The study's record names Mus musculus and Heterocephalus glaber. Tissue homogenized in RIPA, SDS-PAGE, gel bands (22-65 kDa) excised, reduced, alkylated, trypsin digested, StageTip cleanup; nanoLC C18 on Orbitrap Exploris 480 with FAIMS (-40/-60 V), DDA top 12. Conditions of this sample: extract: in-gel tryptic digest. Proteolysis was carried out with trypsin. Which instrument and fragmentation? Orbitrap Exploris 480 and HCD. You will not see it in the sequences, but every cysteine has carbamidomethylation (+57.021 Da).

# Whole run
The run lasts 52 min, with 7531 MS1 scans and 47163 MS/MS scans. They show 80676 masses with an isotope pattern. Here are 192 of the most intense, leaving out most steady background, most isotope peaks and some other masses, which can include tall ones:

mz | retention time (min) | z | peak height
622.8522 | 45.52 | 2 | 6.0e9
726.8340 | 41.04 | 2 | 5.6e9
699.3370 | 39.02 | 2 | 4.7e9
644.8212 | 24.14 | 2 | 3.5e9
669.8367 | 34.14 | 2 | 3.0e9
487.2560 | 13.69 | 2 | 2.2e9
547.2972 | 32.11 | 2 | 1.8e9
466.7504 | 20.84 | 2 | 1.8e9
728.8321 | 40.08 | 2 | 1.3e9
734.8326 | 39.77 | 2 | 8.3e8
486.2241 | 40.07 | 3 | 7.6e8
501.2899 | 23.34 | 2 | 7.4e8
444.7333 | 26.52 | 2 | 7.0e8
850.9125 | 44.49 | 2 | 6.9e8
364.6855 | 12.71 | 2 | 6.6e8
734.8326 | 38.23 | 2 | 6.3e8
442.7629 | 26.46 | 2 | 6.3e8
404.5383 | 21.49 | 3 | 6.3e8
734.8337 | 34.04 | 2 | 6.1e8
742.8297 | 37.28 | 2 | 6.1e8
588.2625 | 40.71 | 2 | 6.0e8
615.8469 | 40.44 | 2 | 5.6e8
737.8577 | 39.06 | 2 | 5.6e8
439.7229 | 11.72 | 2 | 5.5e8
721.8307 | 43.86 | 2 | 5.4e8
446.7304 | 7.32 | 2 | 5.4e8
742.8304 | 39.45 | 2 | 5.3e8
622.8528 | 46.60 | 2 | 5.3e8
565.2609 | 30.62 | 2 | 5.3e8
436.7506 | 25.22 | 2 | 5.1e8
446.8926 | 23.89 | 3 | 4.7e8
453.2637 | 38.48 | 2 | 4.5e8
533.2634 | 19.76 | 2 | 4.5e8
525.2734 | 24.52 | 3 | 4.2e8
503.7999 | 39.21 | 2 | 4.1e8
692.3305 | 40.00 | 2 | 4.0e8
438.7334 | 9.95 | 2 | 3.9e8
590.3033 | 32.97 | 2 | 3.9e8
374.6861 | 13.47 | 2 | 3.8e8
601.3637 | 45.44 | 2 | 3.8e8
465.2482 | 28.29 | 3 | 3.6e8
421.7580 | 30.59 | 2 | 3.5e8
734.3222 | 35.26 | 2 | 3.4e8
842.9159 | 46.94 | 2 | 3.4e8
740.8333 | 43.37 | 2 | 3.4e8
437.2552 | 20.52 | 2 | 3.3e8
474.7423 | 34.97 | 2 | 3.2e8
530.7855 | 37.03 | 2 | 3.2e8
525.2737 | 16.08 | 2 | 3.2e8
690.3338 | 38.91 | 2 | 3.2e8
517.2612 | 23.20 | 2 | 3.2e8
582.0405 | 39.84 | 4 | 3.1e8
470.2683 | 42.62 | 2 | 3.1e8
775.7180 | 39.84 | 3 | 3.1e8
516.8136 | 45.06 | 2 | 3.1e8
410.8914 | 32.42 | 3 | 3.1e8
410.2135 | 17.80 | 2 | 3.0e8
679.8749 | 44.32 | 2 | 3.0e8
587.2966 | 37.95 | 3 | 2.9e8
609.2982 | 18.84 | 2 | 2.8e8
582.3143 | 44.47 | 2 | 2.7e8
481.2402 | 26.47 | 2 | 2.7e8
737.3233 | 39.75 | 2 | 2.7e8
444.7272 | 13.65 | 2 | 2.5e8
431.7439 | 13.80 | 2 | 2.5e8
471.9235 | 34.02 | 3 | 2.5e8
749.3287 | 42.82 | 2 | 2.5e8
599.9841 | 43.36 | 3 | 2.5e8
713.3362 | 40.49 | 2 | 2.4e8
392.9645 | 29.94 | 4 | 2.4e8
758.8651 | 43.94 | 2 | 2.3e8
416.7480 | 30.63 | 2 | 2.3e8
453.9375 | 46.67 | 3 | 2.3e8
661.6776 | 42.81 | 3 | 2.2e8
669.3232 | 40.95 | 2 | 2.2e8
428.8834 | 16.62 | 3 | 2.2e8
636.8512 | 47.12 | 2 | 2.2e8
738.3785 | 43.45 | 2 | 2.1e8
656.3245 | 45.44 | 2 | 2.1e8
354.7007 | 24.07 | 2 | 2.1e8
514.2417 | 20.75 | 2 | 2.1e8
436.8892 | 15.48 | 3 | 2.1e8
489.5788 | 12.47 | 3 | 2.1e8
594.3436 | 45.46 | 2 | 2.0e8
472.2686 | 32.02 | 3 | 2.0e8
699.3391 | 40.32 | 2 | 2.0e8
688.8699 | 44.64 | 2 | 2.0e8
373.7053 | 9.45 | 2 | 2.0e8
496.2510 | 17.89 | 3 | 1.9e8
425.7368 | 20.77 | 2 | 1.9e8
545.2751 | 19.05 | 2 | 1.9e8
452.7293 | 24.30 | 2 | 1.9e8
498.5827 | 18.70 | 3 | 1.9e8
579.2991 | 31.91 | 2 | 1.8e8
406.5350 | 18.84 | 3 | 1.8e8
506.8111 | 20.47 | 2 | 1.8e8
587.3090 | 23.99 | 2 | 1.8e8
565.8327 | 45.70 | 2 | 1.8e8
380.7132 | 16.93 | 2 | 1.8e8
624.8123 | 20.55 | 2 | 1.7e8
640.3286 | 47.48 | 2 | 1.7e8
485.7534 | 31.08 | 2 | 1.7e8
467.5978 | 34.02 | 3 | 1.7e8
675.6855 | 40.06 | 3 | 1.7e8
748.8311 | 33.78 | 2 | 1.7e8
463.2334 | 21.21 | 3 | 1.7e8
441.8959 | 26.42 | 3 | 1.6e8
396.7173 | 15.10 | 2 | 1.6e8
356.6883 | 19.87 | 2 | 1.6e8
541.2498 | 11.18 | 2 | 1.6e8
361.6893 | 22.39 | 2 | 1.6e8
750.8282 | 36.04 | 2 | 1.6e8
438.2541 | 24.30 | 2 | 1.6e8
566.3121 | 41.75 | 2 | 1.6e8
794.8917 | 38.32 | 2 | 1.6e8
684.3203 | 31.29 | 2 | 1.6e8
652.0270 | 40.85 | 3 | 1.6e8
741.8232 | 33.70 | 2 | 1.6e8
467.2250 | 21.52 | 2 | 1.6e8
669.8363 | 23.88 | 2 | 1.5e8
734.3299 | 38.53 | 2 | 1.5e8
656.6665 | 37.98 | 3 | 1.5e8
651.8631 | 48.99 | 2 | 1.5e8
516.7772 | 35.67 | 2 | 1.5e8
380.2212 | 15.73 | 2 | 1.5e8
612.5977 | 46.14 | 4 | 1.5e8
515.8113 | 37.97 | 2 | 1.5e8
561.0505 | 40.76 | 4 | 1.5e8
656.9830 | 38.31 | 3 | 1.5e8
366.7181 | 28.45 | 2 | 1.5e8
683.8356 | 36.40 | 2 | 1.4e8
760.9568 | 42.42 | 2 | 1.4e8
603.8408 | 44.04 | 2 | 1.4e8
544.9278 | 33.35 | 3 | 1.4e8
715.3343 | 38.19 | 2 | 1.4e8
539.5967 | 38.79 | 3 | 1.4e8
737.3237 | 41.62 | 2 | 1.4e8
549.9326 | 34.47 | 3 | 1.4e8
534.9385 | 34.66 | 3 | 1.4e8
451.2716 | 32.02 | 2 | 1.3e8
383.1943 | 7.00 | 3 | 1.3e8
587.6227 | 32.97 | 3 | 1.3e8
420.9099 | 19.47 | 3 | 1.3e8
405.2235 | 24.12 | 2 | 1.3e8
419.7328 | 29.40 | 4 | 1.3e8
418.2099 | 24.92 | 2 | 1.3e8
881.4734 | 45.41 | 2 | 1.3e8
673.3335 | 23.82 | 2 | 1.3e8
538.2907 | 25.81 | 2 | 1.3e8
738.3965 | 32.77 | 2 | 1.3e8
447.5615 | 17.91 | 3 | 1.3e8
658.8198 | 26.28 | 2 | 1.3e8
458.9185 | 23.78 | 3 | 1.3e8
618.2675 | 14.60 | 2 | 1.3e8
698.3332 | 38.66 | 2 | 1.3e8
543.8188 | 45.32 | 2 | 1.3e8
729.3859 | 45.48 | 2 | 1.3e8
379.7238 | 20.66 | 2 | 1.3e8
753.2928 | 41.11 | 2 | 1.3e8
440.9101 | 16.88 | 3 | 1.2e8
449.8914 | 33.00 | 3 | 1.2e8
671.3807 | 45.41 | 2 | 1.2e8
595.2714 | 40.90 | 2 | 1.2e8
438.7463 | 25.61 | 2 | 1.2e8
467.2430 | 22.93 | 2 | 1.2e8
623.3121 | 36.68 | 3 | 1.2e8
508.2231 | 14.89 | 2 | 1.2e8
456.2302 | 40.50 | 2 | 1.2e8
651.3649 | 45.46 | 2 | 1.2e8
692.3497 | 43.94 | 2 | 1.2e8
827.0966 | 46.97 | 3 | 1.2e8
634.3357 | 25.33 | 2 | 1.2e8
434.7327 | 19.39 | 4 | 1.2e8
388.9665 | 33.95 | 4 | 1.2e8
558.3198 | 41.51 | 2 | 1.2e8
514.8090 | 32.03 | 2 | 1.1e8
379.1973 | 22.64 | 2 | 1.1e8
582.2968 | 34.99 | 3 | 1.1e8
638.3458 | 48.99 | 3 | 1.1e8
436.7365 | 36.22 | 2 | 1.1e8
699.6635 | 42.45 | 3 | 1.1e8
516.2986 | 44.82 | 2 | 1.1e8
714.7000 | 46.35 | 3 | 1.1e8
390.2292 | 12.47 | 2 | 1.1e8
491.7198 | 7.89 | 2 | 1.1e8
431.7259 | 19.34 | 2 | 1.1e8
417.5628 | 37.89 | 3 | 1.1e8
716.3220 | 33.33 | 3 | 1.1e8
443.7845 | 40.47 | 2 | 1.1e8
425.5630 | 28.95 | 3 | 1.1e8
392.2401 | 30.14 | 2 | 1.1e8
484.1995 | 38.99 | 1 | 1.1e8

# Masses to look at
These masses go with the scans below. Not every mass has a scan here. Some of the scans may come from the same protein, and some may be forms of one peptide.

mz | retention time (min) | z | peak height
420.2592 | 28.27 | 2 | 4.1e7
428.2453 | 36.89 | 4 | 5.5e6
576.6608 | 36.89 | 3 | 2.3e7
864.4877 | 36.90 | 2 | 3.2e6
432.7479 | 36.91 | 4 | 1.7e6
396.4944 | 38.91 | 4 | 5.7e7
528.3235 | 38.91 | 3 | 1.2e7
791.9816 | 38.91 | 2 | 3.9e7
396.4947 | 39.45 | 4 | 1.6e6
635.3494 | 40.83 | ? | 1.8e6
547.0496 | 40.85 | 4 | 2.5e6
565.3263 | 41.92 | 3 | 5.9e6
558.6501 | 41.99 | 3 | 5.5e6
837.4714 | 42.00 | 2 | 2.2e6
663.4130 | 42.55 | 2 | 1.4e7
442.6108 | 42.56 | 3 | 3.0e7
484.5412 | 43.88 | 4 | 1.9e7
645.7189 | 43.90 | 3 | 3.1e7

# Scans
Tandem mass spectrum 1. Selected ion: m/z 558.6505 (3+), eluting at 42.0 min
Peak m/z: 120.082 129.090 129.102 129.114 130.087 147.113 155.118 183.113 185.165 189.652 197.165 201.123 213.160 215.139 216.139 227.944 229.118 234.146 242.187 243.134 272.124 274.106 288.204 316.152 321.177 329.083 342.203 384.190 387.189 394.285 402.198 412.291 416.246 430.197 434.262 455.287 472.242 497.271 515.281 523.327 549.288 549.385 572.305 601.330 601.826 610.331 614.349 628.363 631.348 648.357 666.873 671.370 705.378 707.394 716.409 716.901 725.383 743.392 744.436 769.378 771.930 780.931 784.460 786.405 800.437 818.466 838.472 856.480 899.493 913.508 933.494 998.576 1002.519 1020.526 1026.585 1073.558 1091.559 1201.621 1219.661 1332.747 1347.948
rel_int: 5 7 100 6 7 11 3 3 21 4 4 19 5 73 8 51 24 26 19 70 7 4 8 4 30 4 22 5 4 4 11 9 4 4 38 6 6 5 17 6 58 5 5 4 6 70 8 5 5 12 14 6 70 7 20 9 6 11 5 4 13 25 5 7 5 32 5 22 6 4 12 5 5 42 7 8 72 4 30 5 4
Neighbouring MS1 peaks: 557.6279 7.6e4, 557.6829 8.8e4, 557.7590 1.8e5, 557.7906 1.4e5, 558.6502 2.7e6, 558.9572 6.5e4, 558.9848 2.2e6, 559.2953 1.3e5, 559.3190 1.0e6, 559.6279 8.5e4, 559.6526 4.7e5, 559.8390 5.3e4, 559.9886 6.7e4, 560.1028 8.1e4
Assignment: IEVIKASDLGVDLSSK
Probability: 0.99
Peak annotations: y1-H2O at 129.102, y1-NH3 at 130.087, y1 at 147.113, internal LS-H2O at 183.113, internal VI-CO at 185.165, internal LS at 201.123, internal VI at 213.160, a2 at 215.139, internal EV at 229.118, y2 at 234.146, internal IK at 242.187, b2 at 243.134, internal GVD at 272.124, internal ASD at 274.106, internal SDL at 316.152, y3 at 321.177, b3 at 342.203, internal ASDL at 387.189, internal KASD at 402.198, internal VIKA at 412.291, y4-H2O at 416.246, y4 at 434.262, b4 at 455.287, y5 at 549.288, y12-H2O++ at 601.330, y12-H2O++ M+1 at 601.826, y12++ at 610.331, y6 at 648.357, y13++ at 666.873, y7 at 705.378, y14++ at 716.409, y15-H2O++ at 771.930, y15++ at 780.931, y8 at 818.466, b8-H2O at 838.472, b8 at 856.480, y9 at 933.494, y10-H2O at 1002.519, y10 at 1020.526, b10 at 1026.585, y11-H2O at 1073.558, y11 at 1091.559, y12 at 1219.661, y13 at 1332.747

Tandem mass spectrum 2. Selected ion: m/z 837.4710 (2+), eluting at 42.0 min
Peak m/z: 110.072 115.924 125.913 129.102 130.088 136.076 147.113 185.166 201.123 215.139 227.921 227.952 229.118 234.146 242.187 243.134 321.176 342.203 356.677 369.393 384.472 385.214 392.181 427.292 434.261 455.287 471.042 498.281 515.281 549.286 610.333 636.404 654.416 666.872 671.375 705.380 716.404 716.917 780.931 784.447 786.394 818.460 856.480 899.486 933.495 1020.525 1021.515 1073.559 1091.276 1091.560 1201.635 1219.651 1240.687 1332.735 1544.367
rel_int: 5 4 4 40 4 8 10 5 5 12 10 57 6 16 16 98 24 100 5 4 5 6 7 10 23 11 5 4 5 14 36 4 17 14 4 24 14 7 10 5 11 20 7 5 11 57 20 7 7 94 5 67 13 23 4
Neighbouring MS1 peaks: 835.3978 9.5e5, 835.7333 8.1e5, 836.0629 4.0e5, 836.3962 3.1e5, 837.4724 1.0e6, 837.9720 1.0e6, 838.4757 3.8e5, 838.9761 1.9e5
The same neutral mass as scan 1, at another charge and at about the same time. Shared peaks include scan 1's y10, y11, y12, y12++, y13, y13++, y14++ and y15++.
Assignment: IEVIKASDLGVDLSSK
Probability: 0.99
Peak annotations: y1-H2O at 129.102, y1-NH3 at 130.088, y1 at 147.113, internal LS at 201.123, a2 at 215.139, internal EV at 229.118, y2 at 234.146, internal IK at 242.187, b2 at 243.134, y3 at 321.176, b3 at 342.203, a4 at 427.292, y4 at 434.261, b4 at 455.287, y5 at 549.286, y12++ at 610.333, b6-H2O at 636.404, b6 at 654.416, y13++ at 666.872, y7 at 705.380, y14++ at 716.404, y15++ at 780.931, y8 at 818.460, b8 at 856.480, y9 at 933.495, y10 at 1020.525, y11-H2O at 1073.559, y11 at 1091.560, y12-H2O at 1201.635, y12 at 1219.651, b12 at 1240.687, y13 at 1332.735

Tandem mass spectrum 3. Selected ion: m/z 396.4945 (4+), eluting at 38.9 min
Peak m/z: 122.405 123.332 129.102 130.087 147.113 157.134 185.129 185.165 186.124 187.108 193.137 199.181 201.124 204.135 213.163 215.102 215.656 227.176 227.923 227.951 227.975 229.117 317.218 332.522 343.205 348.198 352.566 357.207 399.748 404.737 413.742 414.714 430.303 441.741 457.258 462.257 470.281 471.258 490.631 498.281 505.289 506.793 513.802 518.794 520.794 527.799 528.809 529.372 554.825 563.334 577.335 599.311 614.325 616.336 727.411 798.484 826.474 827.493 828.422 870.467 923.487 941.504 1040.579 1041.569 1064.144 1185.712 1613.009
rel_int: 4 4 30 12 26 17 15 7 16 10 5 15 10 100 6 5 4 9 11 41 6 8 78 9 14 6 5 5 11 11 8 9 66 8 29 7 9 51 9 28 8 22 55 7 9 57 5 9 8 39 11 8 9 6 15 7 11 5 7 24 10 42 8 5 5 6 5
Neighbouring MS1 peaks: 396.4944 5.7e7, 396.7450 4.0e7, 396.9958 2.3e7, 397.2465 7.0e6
Assignment: LAEREKVDLVLLGK
Probability: 0.99
Peak annotations: y1-H2O at 129.102, y1-NH3 at 130.087, y1 at 147.113, a2 at 157.134, b2 at 185.129, y2-H2O at 186.124, y2-NH3 at 187.108, internal LL-CO at 199.181, internal DL-CO at 201.124, y2 at 204.135, internal VD at 215.102, y4++ at 215.656, internal LL at 227.176, internal DL at 229.117, y3 at 317.218, b7-H2O++ at 404.737, b7++ at 413.742, y4 at 430.303, b8-H2O++ at 462.257, b8++ at 471.258, y13+++ at 490.631, b9-H2O++ at 518.794, b9++ at 527.799, y5 at 529.372, b10++ at 577.335, b5 at 599.311, b6 at 727.411, a7 at 798.484, b7 at 826.474, b8-H2O at 923.487, b8 at 941.504

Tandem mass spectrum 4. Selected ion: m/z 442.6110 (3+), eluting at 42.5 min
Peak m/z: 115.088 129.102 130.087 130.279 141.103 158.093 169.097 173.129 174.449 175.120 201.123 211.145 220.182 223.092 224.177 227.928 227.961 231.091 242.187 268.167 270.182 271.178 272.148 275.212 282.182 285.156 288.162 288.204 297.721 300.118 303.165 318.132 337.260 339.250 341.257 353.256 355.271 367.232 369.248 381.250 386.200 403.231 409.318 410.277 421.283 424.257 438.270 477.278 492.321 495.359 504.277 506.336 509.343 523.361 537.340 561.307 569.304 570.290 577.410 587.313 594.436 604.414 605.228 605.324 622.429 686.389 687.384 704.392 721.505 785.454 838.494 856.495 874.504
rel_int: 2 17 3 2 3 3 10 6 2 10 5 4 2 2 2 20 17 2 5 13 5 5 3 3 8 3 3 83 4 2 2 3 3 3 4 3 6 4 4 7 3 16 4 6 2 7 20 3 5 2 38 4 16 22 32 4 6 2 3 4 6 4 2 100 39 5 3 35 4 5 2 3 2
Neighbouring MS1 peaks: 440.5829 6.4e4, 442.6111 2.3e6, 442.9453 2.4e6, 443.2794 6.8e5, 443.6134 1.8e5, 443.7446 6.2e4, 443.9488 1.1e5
Assignment: LKLPAVVTTDLR
Probability: 0.98
Peak annotations: internal PA-CO at 141.103, y1-NH3 at 158.093, internal PA at 169.097, internal VT-CO at 173.129, y1 at 175.120, internal VT at 201.123, internal LP at 211.145, b2-H2O at 224.177, b2 at 242.187, internal PAV at 268.167, internal AVV at 270.182, y2-NH3 at 271.178, internal LPA at 282.182, y2 at 288.204, internal TTD-H2O at 300.118, y5++ at 303.165, internal TTD at 318.132, b3-H2O at 337.260, b3 at 355.271, internal PAVV at 367.232, internal LPAV at 381.250, y3-NH3 at 386.200, y3 at 403.231, internal KLPA at 410.277, y9-H2O++ at 477.278, y4 at 504.277, b5-NH3 at 506.336, b5 at 523.361, y5-H2O at 587.313, a6 at 594.436, b6-H2O at 604.414, y5 at 605.324, b6 at 622.429, y6-H2O at 686.389, y6 at 704.392, b7 at 721.505, y7-H2O at 785.454, y8-H2O at 856.495, y8 at 874.504

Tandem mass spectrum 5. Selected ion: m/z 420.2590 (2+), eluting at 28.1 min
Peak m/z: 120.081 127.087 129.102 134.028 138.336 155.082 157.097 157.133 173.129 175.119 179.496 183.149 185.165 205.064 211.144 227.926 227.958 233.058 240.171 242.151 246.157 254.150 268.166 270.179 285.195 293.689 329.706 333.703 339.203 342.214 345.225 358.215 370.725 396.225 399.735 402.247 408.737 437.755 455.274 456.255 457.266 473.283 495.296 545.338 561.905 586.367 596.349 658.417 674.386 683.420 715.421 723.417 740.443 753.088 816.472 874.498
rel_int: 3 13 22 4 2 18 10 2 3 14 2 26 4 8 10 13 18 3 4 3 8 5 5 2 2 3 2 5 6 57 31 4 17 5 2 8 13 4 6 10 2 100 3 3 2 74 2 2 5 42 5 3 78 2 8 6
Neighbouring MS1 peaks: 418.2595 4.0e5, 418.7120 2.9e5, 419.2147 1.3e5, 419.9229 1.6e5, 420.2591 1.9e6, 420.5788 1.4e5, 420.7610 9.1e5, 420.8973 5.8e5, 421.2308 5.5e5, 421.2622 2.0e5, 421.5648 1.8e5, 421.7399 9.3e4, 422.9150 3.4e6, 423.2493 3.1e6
Assignment: VGPLQVAR
Probability: 0.99
Peak annotations: internal GP-CO at 127.087, a2 at 129.102, internal GP at 155.082, b2 at 157.097, y1 at 175.119, internal PL-CO at 183.149, internal PL at 211.144, internal LQ at 242.151, y2 at 246.157, b3 at 254.150, internal GPL at 268.166, y5++ at 293.689, y6-NH3++ at 333.703, internal PLQ at 339.203, y6++ at 342.214, y3 at 345.225, y7++ at 370.725, internal GPLQ at 396.225, y4-H2O at 455.274, y4-NH3 at 456.255, y4 at 473.283, b5 at 495.296, y5 at 586.367, y6 at 683.420, y7-NH3 at 723.417, y7 at 740.443

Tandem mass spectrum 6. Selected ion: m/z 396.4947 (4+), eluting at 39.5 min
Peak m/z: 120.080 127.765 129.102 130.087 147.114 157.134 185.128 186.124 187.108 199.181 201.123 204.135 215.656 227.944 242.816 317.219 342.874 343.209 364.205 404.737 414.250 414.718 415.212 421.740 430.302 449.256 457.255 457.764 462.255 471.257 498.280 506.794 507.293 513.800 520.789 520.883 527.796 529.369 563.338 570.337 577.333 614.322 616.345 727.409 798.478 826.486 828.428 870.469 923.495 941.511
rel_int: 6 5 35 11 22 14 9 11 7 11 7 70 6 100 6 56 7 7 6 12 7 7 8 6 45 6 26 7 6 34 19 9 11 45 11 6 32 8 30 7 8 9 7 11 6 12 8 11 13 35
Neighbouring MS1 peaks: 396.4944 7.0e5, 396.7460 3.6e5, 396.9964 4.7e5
Same precursor as scan 3. Shared peaks include scan 3's b9++, b10++, y1, y2, y3, y4, y4++ and y5.
Assignment: LAEREKVDLVLLGK
Probability: 0.99
Peak annotations: y1-H2O at 129.102, y1-NH3 at 130.087, y1 at 147.114, a2 at 157.134, b2 at 185.128, y2-H2O at 186.124, y2-NH3 at 187.108, y2 at 204.135, y4++ at 215.656, y3 at 317.219, b6++ at 364.205, b7-H2O++ at 404.737, internal REK at 414.250, y4 at 430.302, b8-H2O++ at 462.255, b8++ at 471.257, b9++ at 527.796, y5 at 529.369, b10++ at 577.333, b6 at 727.409, b7 at 826.486, b8-H2O at 923.495, b8 at 941.511

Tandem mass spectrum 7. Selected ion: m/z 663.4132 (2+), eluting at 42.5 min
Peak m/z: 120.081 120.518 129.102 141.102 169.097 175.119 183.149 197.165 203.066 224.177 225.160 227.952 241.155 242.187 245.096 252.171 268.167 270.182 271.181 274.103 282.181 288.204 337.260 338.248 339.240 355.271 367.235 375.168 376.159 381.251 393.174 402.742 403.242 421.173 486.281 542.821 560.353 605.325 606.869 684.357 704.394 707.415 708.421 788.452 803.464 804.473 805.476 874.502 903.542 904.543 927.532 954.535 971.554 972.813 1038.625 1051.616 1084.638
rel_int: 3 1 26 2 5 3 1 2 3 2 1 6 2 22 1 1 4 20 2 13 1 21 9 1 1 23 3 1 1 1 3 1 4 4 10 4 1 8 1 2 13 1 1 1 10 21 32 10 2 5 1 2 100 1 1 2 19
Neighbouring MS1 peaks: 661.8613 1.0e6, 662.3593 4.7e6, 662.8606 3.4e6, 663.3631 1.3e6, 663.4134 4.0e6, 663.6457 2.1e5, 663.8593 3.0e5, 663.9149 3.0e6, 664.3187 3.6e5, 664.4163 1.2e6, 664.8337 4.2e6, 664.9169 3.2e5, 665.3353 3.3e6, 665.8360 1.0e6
Same neutral mass as scan 4, in a different charge state and at about the same time. Recurring here: scan 4's b2, b3, y1, y2, y5, y6 and y8.
Assignment: LKLPAVVTTDLR
Probability: 0.99
Peak annotations: internal PA-CO at 141.102, internal PA at 169.097, y1 at 175.119, b2-H2O at 224.177, b2-NH3 at 225.160, b2 at 242.187, internal PAV at 268.167, internal AVV at 270.182, internal LPA at 282.181, y2 at 288.204, b3-H2O at 337.260, b3-NH3 at 338.248, internal KLP at 339.240, b3 at 355.271, internal PAVV at 367.235, internal LPAV at 381.251, y9++ at 486.281, y10++ at 542.821, y5 at 605.325, y11++ at 606.869, y6 at 704.394, y7 at 803.464, y8 at 874.502, y9-NH3 at 954.535, y9 at 971.554, b10 at 1038.625, y10 at 1084.638
Looks chimeric with: SDAFVPFSIGKR, 2+, precursor 662.36. Ions: b2 at 203.066, b3 at 274.103, b4 at 421.173, y5 at 560.353, y7 at 804.473, y8 at 903.542

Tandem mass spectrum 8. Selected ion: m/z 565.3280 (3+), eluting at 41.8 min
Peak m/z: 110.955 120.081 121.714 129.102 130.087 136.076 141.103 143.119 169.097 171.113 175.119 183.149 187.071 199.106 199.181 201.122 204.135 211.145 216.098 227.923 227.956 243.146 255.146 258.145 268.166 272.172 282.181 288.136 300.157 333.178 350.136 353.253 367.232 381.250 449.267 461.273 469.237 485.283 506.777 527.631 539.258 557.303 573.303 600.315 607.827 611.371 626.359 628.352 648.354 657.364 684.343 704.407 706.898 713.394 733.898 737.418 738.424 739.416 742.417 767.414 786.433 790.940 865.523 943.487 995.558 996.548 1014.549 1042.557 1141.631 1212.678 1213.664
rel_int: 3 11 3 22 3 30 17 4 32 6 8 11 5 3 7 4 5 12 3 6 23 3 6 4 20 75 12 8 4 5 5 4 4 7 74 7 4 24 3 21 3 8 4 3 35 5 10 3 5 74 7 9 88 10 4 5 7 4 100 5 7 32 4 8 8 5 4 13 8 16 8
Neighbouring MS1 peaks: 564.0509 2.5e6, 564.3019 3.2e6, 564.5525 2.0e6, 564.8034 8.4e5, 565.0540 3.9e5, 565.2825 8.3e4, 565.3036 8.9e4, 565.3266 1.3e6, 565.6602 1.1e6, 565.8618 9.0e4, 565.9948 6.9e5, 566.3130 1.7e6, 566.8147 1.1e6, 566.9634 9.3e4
Assignment: LPAVVTTDLRLNEPR
Probability: 0.99
Peak annotations: internal PA-CO at 141.103, internal AV-CO at 143.119, internal PA at 169.097, internal AV at 171.113, y1 at 175.119, a2 at 183.149, internal VT at 201.122, b2 at 211.145, y2-NH3 at 255.146, internal PAV at 268.166, y2 at 272.172, b3 at 282.181, a4 at 353.253, internal PAVV at 367.232, b4 at 381.250, y7++ at 449.267, y8++ at 506.777, y14+++ at 527.631, y9++ at 557.303, y10++ at 607.827, y11-H2O++ at 648.354, y11++ at 657.364, y12++ at 706.898, y13-NH3++ at 733.898, y13++ at 742.417, y6-NH3 at 767.414, y14++ at 790.940

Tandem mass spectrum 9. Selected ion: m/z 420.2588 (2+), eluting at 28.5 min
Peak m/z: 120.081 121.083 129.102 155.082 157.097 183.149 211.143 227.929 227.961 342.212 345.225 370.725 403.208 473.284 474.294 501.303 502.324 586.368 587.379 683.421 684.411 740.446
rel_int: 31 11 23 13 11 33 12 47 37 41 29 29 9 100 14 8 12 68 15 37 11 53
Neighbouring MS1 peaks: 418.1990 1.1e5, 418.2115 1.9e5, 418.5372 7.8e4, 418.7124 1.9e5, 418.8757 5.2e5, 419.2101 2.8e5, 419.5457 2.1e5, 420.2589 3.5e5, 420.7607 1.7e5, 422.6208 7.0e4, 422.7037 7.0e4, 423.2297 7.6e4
Same precursor as scan 5 and at about the same time. The peaks in common include that scan's b2, y3, y4, y5, y6, y6++, y7 and y7++.
Assignment: VGPLQVAR
Probability: 0.99
Peak annotations: a2 at 129.102, internal GP at 155.082, b2 at 157.097, internal PL-CO at 183.149, internal PL at 211.143, y6++ at 342.212, y3 at 345.225, y7++ at 370.725, y4 at 473.284, y5 at 586.368, y6 at 683.421, y7 at 740.446

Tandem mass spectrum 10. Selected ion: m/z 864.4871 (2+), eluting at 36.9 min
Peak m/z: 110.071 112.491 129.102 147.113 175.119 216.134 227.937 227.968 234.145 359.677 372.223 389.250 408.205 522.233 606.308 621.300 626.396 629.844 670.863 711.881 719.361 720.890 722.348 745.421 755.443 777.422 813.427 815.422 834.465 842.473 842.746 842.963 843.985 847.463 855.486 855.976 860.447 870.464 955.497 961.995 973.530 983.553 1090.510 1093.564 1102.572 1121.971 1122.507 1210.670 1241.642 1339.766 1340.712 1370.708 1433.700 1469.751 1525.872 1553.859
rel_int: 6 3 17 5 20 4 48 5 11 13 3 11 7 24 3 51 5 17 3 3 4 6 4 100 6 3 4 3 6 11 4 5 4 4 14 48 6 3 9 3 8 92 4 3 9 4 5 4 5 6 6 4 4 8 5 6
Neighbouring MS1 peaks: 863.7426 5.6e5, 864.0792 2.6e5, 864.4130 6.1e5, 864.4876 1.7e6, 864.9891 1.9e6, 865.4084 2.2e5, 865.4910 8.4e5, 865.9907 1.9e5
Assignment: LKVEREIDGGLETLR
Probability: 0.99
Peak annotations: y1 at 175.119, y3-NH3 at 372.223, y3 at 389.250, b5 at 626.396, y11++ at 629.844, b13-H2O++ at 711.881, b13++ at 720.890, y7 at 745.421, b6 at 755.443, b14++ at 777.422, p-H2O++ at 855.486, p-NH3++ at 855.976, y8 at 860.447, y9 at 973.530, b8 at 983.553, y10 at 1102.572, b11 at 1210.670, y11-NH3 at 1241.642, y12-NH3 at 1370.708, y13-NH3 at 1469.751, b14 at 1553.859

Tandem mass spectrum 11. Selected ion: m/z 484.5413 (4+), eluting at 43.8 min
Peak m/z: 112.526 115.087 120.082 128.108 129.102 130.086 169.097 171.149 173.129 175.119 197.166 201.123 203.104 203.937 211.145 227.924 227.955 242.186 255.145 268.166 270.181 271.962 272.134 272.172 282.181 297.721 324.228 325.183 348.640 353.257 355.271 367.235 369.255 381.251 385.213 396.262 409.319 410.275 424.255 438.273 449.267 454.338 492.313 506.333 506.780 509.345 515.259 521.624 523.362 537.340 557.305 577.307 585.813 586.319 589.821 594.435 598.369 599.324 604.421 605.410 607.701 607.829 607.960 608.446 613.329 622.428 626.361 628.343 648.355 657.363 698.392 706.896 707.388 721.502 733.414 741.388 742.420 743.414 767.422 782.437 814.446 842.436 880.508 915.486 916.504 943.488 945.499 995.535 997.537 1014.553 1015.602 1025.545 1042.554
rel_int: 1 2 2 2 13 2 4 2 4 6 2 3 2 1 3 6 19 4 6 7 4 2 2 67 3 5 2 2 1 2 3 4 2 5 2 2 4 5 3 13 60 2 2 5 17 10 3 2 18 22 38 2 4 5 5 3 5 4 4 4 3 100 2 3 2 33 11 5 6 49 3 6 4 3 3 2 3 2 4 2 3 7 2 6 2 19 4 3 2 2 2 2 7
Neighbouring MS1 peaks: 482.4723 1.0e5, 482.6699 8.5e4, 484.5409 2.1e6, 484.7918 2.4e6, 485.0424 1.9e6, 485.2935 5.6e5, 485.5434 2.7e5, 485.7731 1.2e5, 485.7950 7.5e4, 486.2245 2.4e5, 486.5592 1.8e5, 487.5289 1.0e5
Relative to scan 8, the neutral mass is about 241.17 Da heavier. Shared peaks include scan 8's y2, y7++, y8++, y9++, y10++, y11++, y12++ and y13++. Moved by the same mass: that scan's b3 to 523.362 (b5 here), b4 to 622.428 (b6 here).
Assignment: LKLPAVVTTDLRLNEPR
Probability: 0.99
Peak annotations: internal PA at 169.097, internal VT-CO at 173.129, y1 at 175.119, internal VT at 201.123, internal TT at 203.104, internal LP at 211.145, b2 at 242.186, y2-NH3 at 255.145, internal PAV at 268.166, internal AVV at 270.181, y2 at 272.172, internal LPA at 282.181, b3 at 355.271, internal PAVV at 367.235, internal LPAV at 381.251, internal KLPA at 410.275, y7++ at 449.267, b5-NH3 at 506.333, y8++ at 506.780, y4 at 515.259, b5 at 523.362, y9++ at 557.305, a6 at 594.435, b6-H2O at 604.421, y10++ at 607.829, b6 at 622.428, y5 at 628.343, y11-H2O++ at 648.355, y11++ at 657.363, y12-NH3++ at 698.392, y12++ at 706.896, b7 at 721.502, y13-H2O++ at 733.414, y13++ at 742.420, y6-NH3 at 767.422, y14-NH3++ at 782.437, y7-NH3 at 880.508, y8-NH3 at 995.535

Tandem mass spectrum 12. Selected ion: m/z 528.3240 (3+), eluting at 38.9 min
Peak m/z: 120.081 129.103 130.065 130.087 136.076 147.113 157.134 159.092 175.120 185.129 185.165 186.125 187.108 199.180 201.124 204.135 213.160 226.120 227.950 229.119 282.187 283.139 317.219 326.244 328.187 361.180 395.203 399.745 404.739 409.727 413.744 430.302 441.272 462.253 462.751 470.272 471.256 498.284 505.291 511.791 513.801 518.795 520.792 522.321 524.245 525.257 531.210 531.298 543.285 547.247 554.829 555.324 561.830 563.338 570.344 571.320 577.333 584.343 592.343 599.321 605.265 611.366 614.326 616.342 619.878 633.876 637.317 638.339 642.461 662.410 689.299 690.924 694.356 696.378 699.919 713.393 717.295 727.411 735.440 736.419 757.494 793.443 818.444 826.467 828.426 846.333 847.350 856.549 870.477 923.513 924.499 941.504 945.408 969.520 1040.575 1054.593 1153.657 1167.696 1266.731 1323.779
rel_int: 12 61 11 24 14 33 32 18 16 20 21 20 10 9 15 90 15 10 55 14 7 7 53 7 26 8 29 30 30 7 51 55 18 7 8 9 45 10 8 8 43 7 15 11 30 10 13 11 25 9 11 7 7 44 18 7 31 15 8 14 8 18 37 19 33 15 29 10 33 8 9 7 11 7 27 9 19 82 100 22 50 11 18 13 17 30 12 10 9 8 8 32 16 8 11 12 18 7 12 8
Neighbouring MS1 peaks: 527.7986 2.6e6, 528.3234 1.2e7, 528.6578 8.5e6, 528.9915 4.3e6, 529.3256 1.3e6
Same neutral mass as scan 6, at another charge. Recurring here: scan 6's b7, b8, b8++, b10++, y1, y2, y3 and y4.
Assignment: LAEREKVDLVLLGK
Probability: 0.99
Peak annotations: y1-H2O at 129.103, y1-NH3 at 130.087, y1 at 147.113, a2 at 157.134, b2 at 185.129, internal LV-CO at 185.165, y2-H2O at 186.125, y2-NH3 at 187.108, internal DL-CO at 201.124, y2 at 204.135, internal LV at 213.160, internal DL at 229.119, y3 at 317.219, internal LVL at 326.244, internal VDL at 328.187, b7-H2O++ at 404.739, b7++ at 413.744, y4 at 430.302, internal DLVL at 441.272, b8-H2O++ at 462.253, b8-NH3++ at 462.751, b4 at 470.272, b8++ at 471.256, b9-H2O++ at 518.795, p-H2O+++ at 522.321, internal EREK at 543.285, a5 at 571.320, b10++ at 577.333, b5 at 599.321, b11++ at 633.876, y6 at 642.461, y12-H2O++ at 690.924, y12++ at 699.919, b6 at 727.411, y13++ at 735.440, y7 at 757.494, b7 at 826.467, y8 at 856.549, b8 at 941.504, b9 at 1054.593, b10 at 1153.657, b11 at 1266.731

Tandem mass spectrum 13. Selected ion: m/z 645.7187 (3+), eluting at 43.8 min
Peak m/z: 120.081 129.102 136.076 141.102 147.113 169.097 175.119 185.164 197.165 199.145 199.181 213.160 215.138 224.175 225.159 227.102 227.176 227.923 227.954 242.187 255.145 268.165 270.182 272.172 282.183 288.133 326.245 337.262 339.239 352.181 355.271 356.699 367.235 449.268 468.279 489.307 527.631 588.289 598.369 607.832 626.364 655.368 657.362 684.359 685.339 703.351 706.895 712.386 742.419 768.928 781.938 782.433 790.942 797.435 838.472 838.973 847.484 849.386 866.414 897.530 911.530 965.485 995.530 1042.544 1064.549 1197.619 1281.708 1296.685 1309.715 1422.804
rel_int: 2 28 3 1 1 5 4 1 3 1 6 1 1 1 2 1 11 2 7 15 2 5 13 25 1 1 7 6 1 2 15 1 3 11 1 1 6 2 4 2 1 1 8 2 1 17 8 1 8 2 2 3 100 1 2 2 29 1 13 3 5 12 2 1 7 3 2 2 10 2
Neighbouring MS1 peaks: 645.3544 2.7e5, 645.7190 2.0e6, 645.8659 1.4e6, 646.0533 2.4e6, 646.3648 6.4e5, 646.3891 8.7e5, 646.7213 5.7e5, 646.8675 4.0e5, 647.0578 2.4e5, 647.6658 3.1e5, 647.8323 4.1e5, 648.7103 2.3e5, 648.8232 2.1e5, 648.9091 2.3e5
Same neutral mass as scan 11, at another charge and at about the same time. Shared peaks include scan 11's b3, y1, y2, y7++, y10++, y11++, y12++ and y13++.
Assignment: LKLPAVVTTDLRLNEPR
Probability: 0.99
Peak annotations: internal PA-CO at 141.102, internal PA at 169.097, y1 at 175.119, internal VV at 199.145, b2-H2O at 224.175, b2-NH3 at 225.159, internal EP at 227.102, b2 at 242.187, y2-NH3 at 255.145, internal PAV at 268.165, internal AVV at 270.182, y2 at 272.172, internal LPA at 282.183, b3-H2O at 337.262, internal KLP at 339.239, b3 at 355.271, internal PAVV at 367.235, y7++ at 449.268, internal PAVVT at 468.279, y14+++ at 527.631, y10++ at 607.832, y11++ at 657.362, y12++ at 706.895, y13++ at 742.419, y14-H2O++ at 781.938, y14-NH3++ at 782.433, y14++ at 790.942, y15-H2O++ at 838.472, y15-NH3++ at 838.973, y15++ at 847.484, y7 at 897.530, y16++ at 911.530, y8-NH3 at 995.530, y10-NH3 at 1197.619, y11-NH3 at 1296.685

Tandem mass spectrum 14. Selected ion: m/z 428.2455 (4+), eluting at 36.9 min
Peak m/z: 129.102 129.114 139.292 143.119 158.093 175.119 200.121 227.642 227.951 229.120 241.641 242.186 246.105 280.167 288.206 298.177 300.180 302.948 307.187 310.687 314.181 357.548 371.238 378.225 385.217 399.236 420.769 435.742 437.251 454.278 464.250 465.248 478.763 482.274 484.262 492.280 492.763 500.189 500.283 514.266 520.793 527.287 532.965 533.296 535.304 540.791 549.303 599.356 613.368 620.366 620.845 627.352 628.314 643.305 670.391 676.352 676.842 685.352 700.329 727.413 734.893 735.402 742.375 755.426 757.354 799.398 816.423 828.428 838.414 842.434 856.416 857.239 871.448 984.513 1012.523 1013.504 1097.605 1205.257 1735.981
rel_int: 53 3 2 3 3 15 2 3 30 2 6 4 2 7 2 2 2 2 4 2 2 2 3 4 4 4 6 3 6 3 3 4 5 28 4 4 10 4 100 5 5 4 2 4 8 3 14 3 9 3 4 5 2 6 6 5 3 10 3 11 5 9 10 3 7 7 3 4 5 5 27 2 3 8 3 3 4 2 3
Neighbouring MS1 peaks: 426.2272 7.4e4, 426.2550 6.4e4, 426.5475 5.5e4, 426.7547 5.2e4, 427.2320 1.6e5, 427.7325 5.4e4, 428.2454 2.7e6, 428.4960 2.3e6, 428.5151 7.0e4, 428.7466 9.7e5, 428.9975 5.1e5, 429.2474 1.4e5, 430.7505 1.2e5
Relative to scan 10, the neutral mass is about 18.01 Da lighter. Shared peaks include scan 10's y1. Moved by the same mass, divided by the ion's charge: that scan's y3 to 371.238, y7 to 727.413, y8 to 842.434, y11++ to 620.845.
Assignment: LKVEREIDGGLET[-18.0106]LR
Probability: 0.80
Could also be: LKVEREIDGGLE[-18.0106]TLR - 0.10
The doubt is over which residue is modified.
Peak annotations for the first candidate: Imm-R at 129.114, y1-NH3 at 158.093, y1 at 175.119, internal VE at 229.120, y4-H2O++ at 241.641, b2 at 242.186, y2 at 288.206, y5-H2O++ at 298.177, y5++ at 307.187, y3 at 371.238, b6++ at 378.225, internal REI at 399.236, y4-H2O at 482.274, b8++ at 492.280, y4 at 500.283, internal VERE at 514.266, b9++ at 520.793, y14+++ at 532.965, y14+++ M+1 at 533.296, b10-NH3++ at 540.791, b10++ at 549.303, y5 at 613.368, y11++ at 620.845, y6 at 670.391, y12-H2O++ at 676.352, y12-NH3++ at 676.842, y12++ at 685.352, y7 at 727.413, y13++ at 734.893, y13++ M+1 at 735.402, y8 at 842.434, b10 at 1097.605

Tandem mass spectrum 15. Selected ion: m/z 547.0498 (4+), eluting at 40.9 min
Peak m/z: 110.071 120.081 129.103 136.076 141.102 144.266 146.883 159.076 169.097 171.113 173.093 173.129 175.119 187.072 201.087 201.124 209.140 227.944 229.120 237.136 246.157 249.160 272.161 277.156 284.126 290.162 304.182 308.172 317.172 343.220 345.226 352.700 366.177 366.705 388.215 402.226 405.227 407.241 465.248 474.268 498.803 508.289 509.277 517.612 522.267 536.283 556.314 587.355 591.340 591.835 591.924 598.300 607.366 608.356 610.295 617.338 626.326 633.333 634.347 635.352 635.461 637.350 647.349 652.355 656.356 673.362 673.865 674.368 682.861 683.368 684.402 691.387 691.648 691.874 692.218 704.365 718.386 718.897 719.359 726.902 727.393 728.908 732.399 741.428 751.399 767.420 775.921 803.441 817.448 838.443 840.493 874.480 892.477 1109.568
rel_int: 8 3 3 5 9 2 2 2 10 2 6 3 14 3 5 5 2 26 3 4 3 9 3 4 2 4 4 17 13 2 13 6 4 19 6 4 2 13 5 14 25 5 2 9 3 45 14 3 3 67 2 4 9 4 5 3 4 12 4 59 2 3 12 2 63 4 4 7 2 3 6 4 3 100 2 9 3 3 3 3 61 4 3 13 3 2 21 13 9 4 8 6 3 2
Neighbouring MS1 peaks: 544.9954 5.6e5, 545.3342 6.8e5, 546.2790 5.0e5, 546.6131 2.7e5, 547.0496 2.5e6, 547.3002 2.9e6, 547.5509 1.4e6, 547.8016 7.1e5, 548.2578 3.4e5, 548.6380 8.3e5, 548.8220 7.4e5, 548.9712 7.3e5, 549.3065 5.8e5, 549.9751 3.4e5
Against scan 5, this peptide measures about 1345.67 Da heavier. The peaks in common include scan 5's y1, y2 and y3.
Assignment: GIHVEVPAAEADRVGPLQ[+0.9840]VAR
Probability: 0.99
Peak annotations: Imm-H at 110.071, internal PA-CO at 141.102, internal AD-CO at 159.076, internal PA at 169.097, b2 at 171.113, internal AE-CO at 173.093, y1 at 175.119, internal AD at 187.072, internal AE at 201.087, internal VE-CO at 201.124, internal HV-CO at 209.140, internal VE at 229.120, internal HV at 237.136, y2 at 246.157, b3-H2O at 290.162, b3 at 308.172, y3 at 345.226, internal HVE at 366.177, b7++ at 366.705, b8++ at 402.226, b4 at 407.241, internal HVEV at 465.248, y4 at 474.268, y9++ at 498.803, a5 at 508.289, y15+++ at 517.612, b5 at 536.283, y10++ at 556.314, y5 at 587.355, y11++ at 591.835, b6-H2O at 617.338, b6 at 635.352, b19+++ at 647.349, y12++ at 656.356, y13-H2O++ at 682.861, y13-NH3++ at 683.368, y6 at 684.402, y13++ at 691.874, y14-H2O++ at 718.386, y14++ at 727.393, b7 at 732.399, y7 at 741.428, b15++ at 751.399, y15++ at 775.921, b8 at 803.441, y8 at 840.493, b9 at 874.480

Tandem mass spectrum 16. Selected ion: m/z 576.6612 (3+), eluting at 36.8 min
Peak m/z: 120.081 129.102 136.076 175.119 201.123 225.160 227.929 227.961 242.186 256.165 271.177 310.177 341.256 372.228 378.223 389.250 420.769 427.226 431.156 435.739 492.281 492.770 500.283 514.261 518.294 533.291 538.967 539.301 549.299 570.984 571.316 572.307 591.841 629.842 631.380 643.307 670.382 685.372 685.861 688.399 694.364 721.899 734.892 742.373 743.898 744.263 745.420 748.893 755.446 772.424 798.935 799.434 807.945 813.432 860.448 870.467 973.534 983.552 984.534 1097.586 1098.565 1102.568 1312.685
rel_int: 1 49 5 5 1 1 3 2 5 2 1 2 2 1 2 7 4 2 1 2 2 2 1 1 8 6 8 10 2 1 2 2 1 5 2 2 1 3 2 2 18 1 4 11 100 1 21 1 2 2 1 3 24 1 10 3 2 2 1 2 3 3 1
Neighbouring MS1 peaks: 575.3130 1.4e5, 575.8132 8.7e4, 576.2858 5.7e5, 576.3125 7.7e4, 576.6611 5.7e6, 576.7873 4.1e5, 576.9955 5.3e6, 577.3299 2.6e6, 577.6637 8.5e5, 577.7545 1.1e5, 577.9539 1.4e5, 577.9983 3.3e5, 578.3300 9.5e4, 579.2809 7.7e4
The same neutral mass as scan 10, in a different charge state and at about the same time. Shared peaks include that scan's b8, y1, y3, y7, y8, y9, y10 and y11++.
Assignment: LKVEREIDGGLETLR
Probability: 0.99
Peak annotations: y1 at 175.119, b2-NH3 at 225.160, b2 at 242.186, y2-NH3 at 271.177, b3 at 341.256, y3-NH3 at 372.228, b6++ at 378.223, y3 at 389.250, b8++ at 492.281, y4-H2O at 500.283, internal VERE at 514.261, y4 at 518.294, y14+++ at 538.967, y14+++ M+1 at 539.301, b10++ at 549.299, p-NH3+++ at 570.984, p-NH3+++ M+1 at 571.316, y11++ at 629.842, y5 at 631.380, y6-H2O at 670.382, y6 at 688.399, y12++ at 694.364, y13-H2O++ at 734.892, y13++ at 743.898, y7 at 745.420, b6 at 755.446, y14-H2O++ at 798.935, y14-NH3++ at 799.434, y14++ at 807.945, y8 at 860.448, y9 at 973.534, b8 at 983.552, b10 at 1097.586, y10 at 1102.568

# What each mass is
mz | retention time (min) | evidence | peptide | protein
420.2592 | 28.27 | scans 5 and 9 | VGPLQVAR | ETFB
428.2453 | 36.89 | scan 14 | LKVEREIDGGLET[-18.0106]LR (site uncertain) | ETFB
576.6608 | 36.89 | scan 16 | LKVEREIDGGLETLR | ETFB
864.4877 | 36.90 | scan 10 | LKVEREIDGGLETLR | ETFB
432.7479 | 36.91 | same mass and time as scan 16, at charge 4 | LKVEREIDGGLETLR | ETFB
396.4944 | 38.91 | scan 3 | LAEREKVDLVLLGK | ETFB
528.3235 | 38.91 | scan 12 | LAEREKVDLVLLGK | ETFB
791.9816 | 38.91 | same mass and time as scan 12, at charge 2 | LAEREKVDLVLLGK | ETFB
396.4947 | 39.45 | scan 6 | LAEREKVDLVLLGK | ETFB
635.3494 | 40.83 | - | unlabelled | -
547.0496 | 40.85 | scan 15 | GIHVEVPAAEADRVGPLQ[+0.9840]VAR | ETFB
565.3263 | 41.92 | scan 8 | LPAVVTTDLRLNEPR | ETFB
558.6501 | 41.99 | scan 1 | IEVIKASDLGVDLSSK | ETFB
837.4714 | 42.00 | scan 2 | IEVIKASDLGVDLSSK | ETFB
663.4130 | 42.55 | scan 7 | LKLPAVVTTDLR | ETFB
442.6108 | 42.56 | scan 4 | LKLPAVVTTDLR | ETFB
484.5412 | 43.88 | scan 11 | LKLPAVVTTDLRLNEPR | ETFB
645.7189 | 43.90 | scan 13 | LKLPAVVTTDLRLNEPR | ETFB

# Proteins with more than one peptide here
- Scans 1, 2, 3, 4, 5, 6, 7, 8, 9, 10, 11, 12, 13, 14, 15 and 16: 8 peptides of Electron transfer flavoprotein subunit beta (ETFB, A0A0P6JU44, Heterocephalus glaber). These scans cover residues 86-106, 111-124, 160-191 and 206-221 of its 255 residues.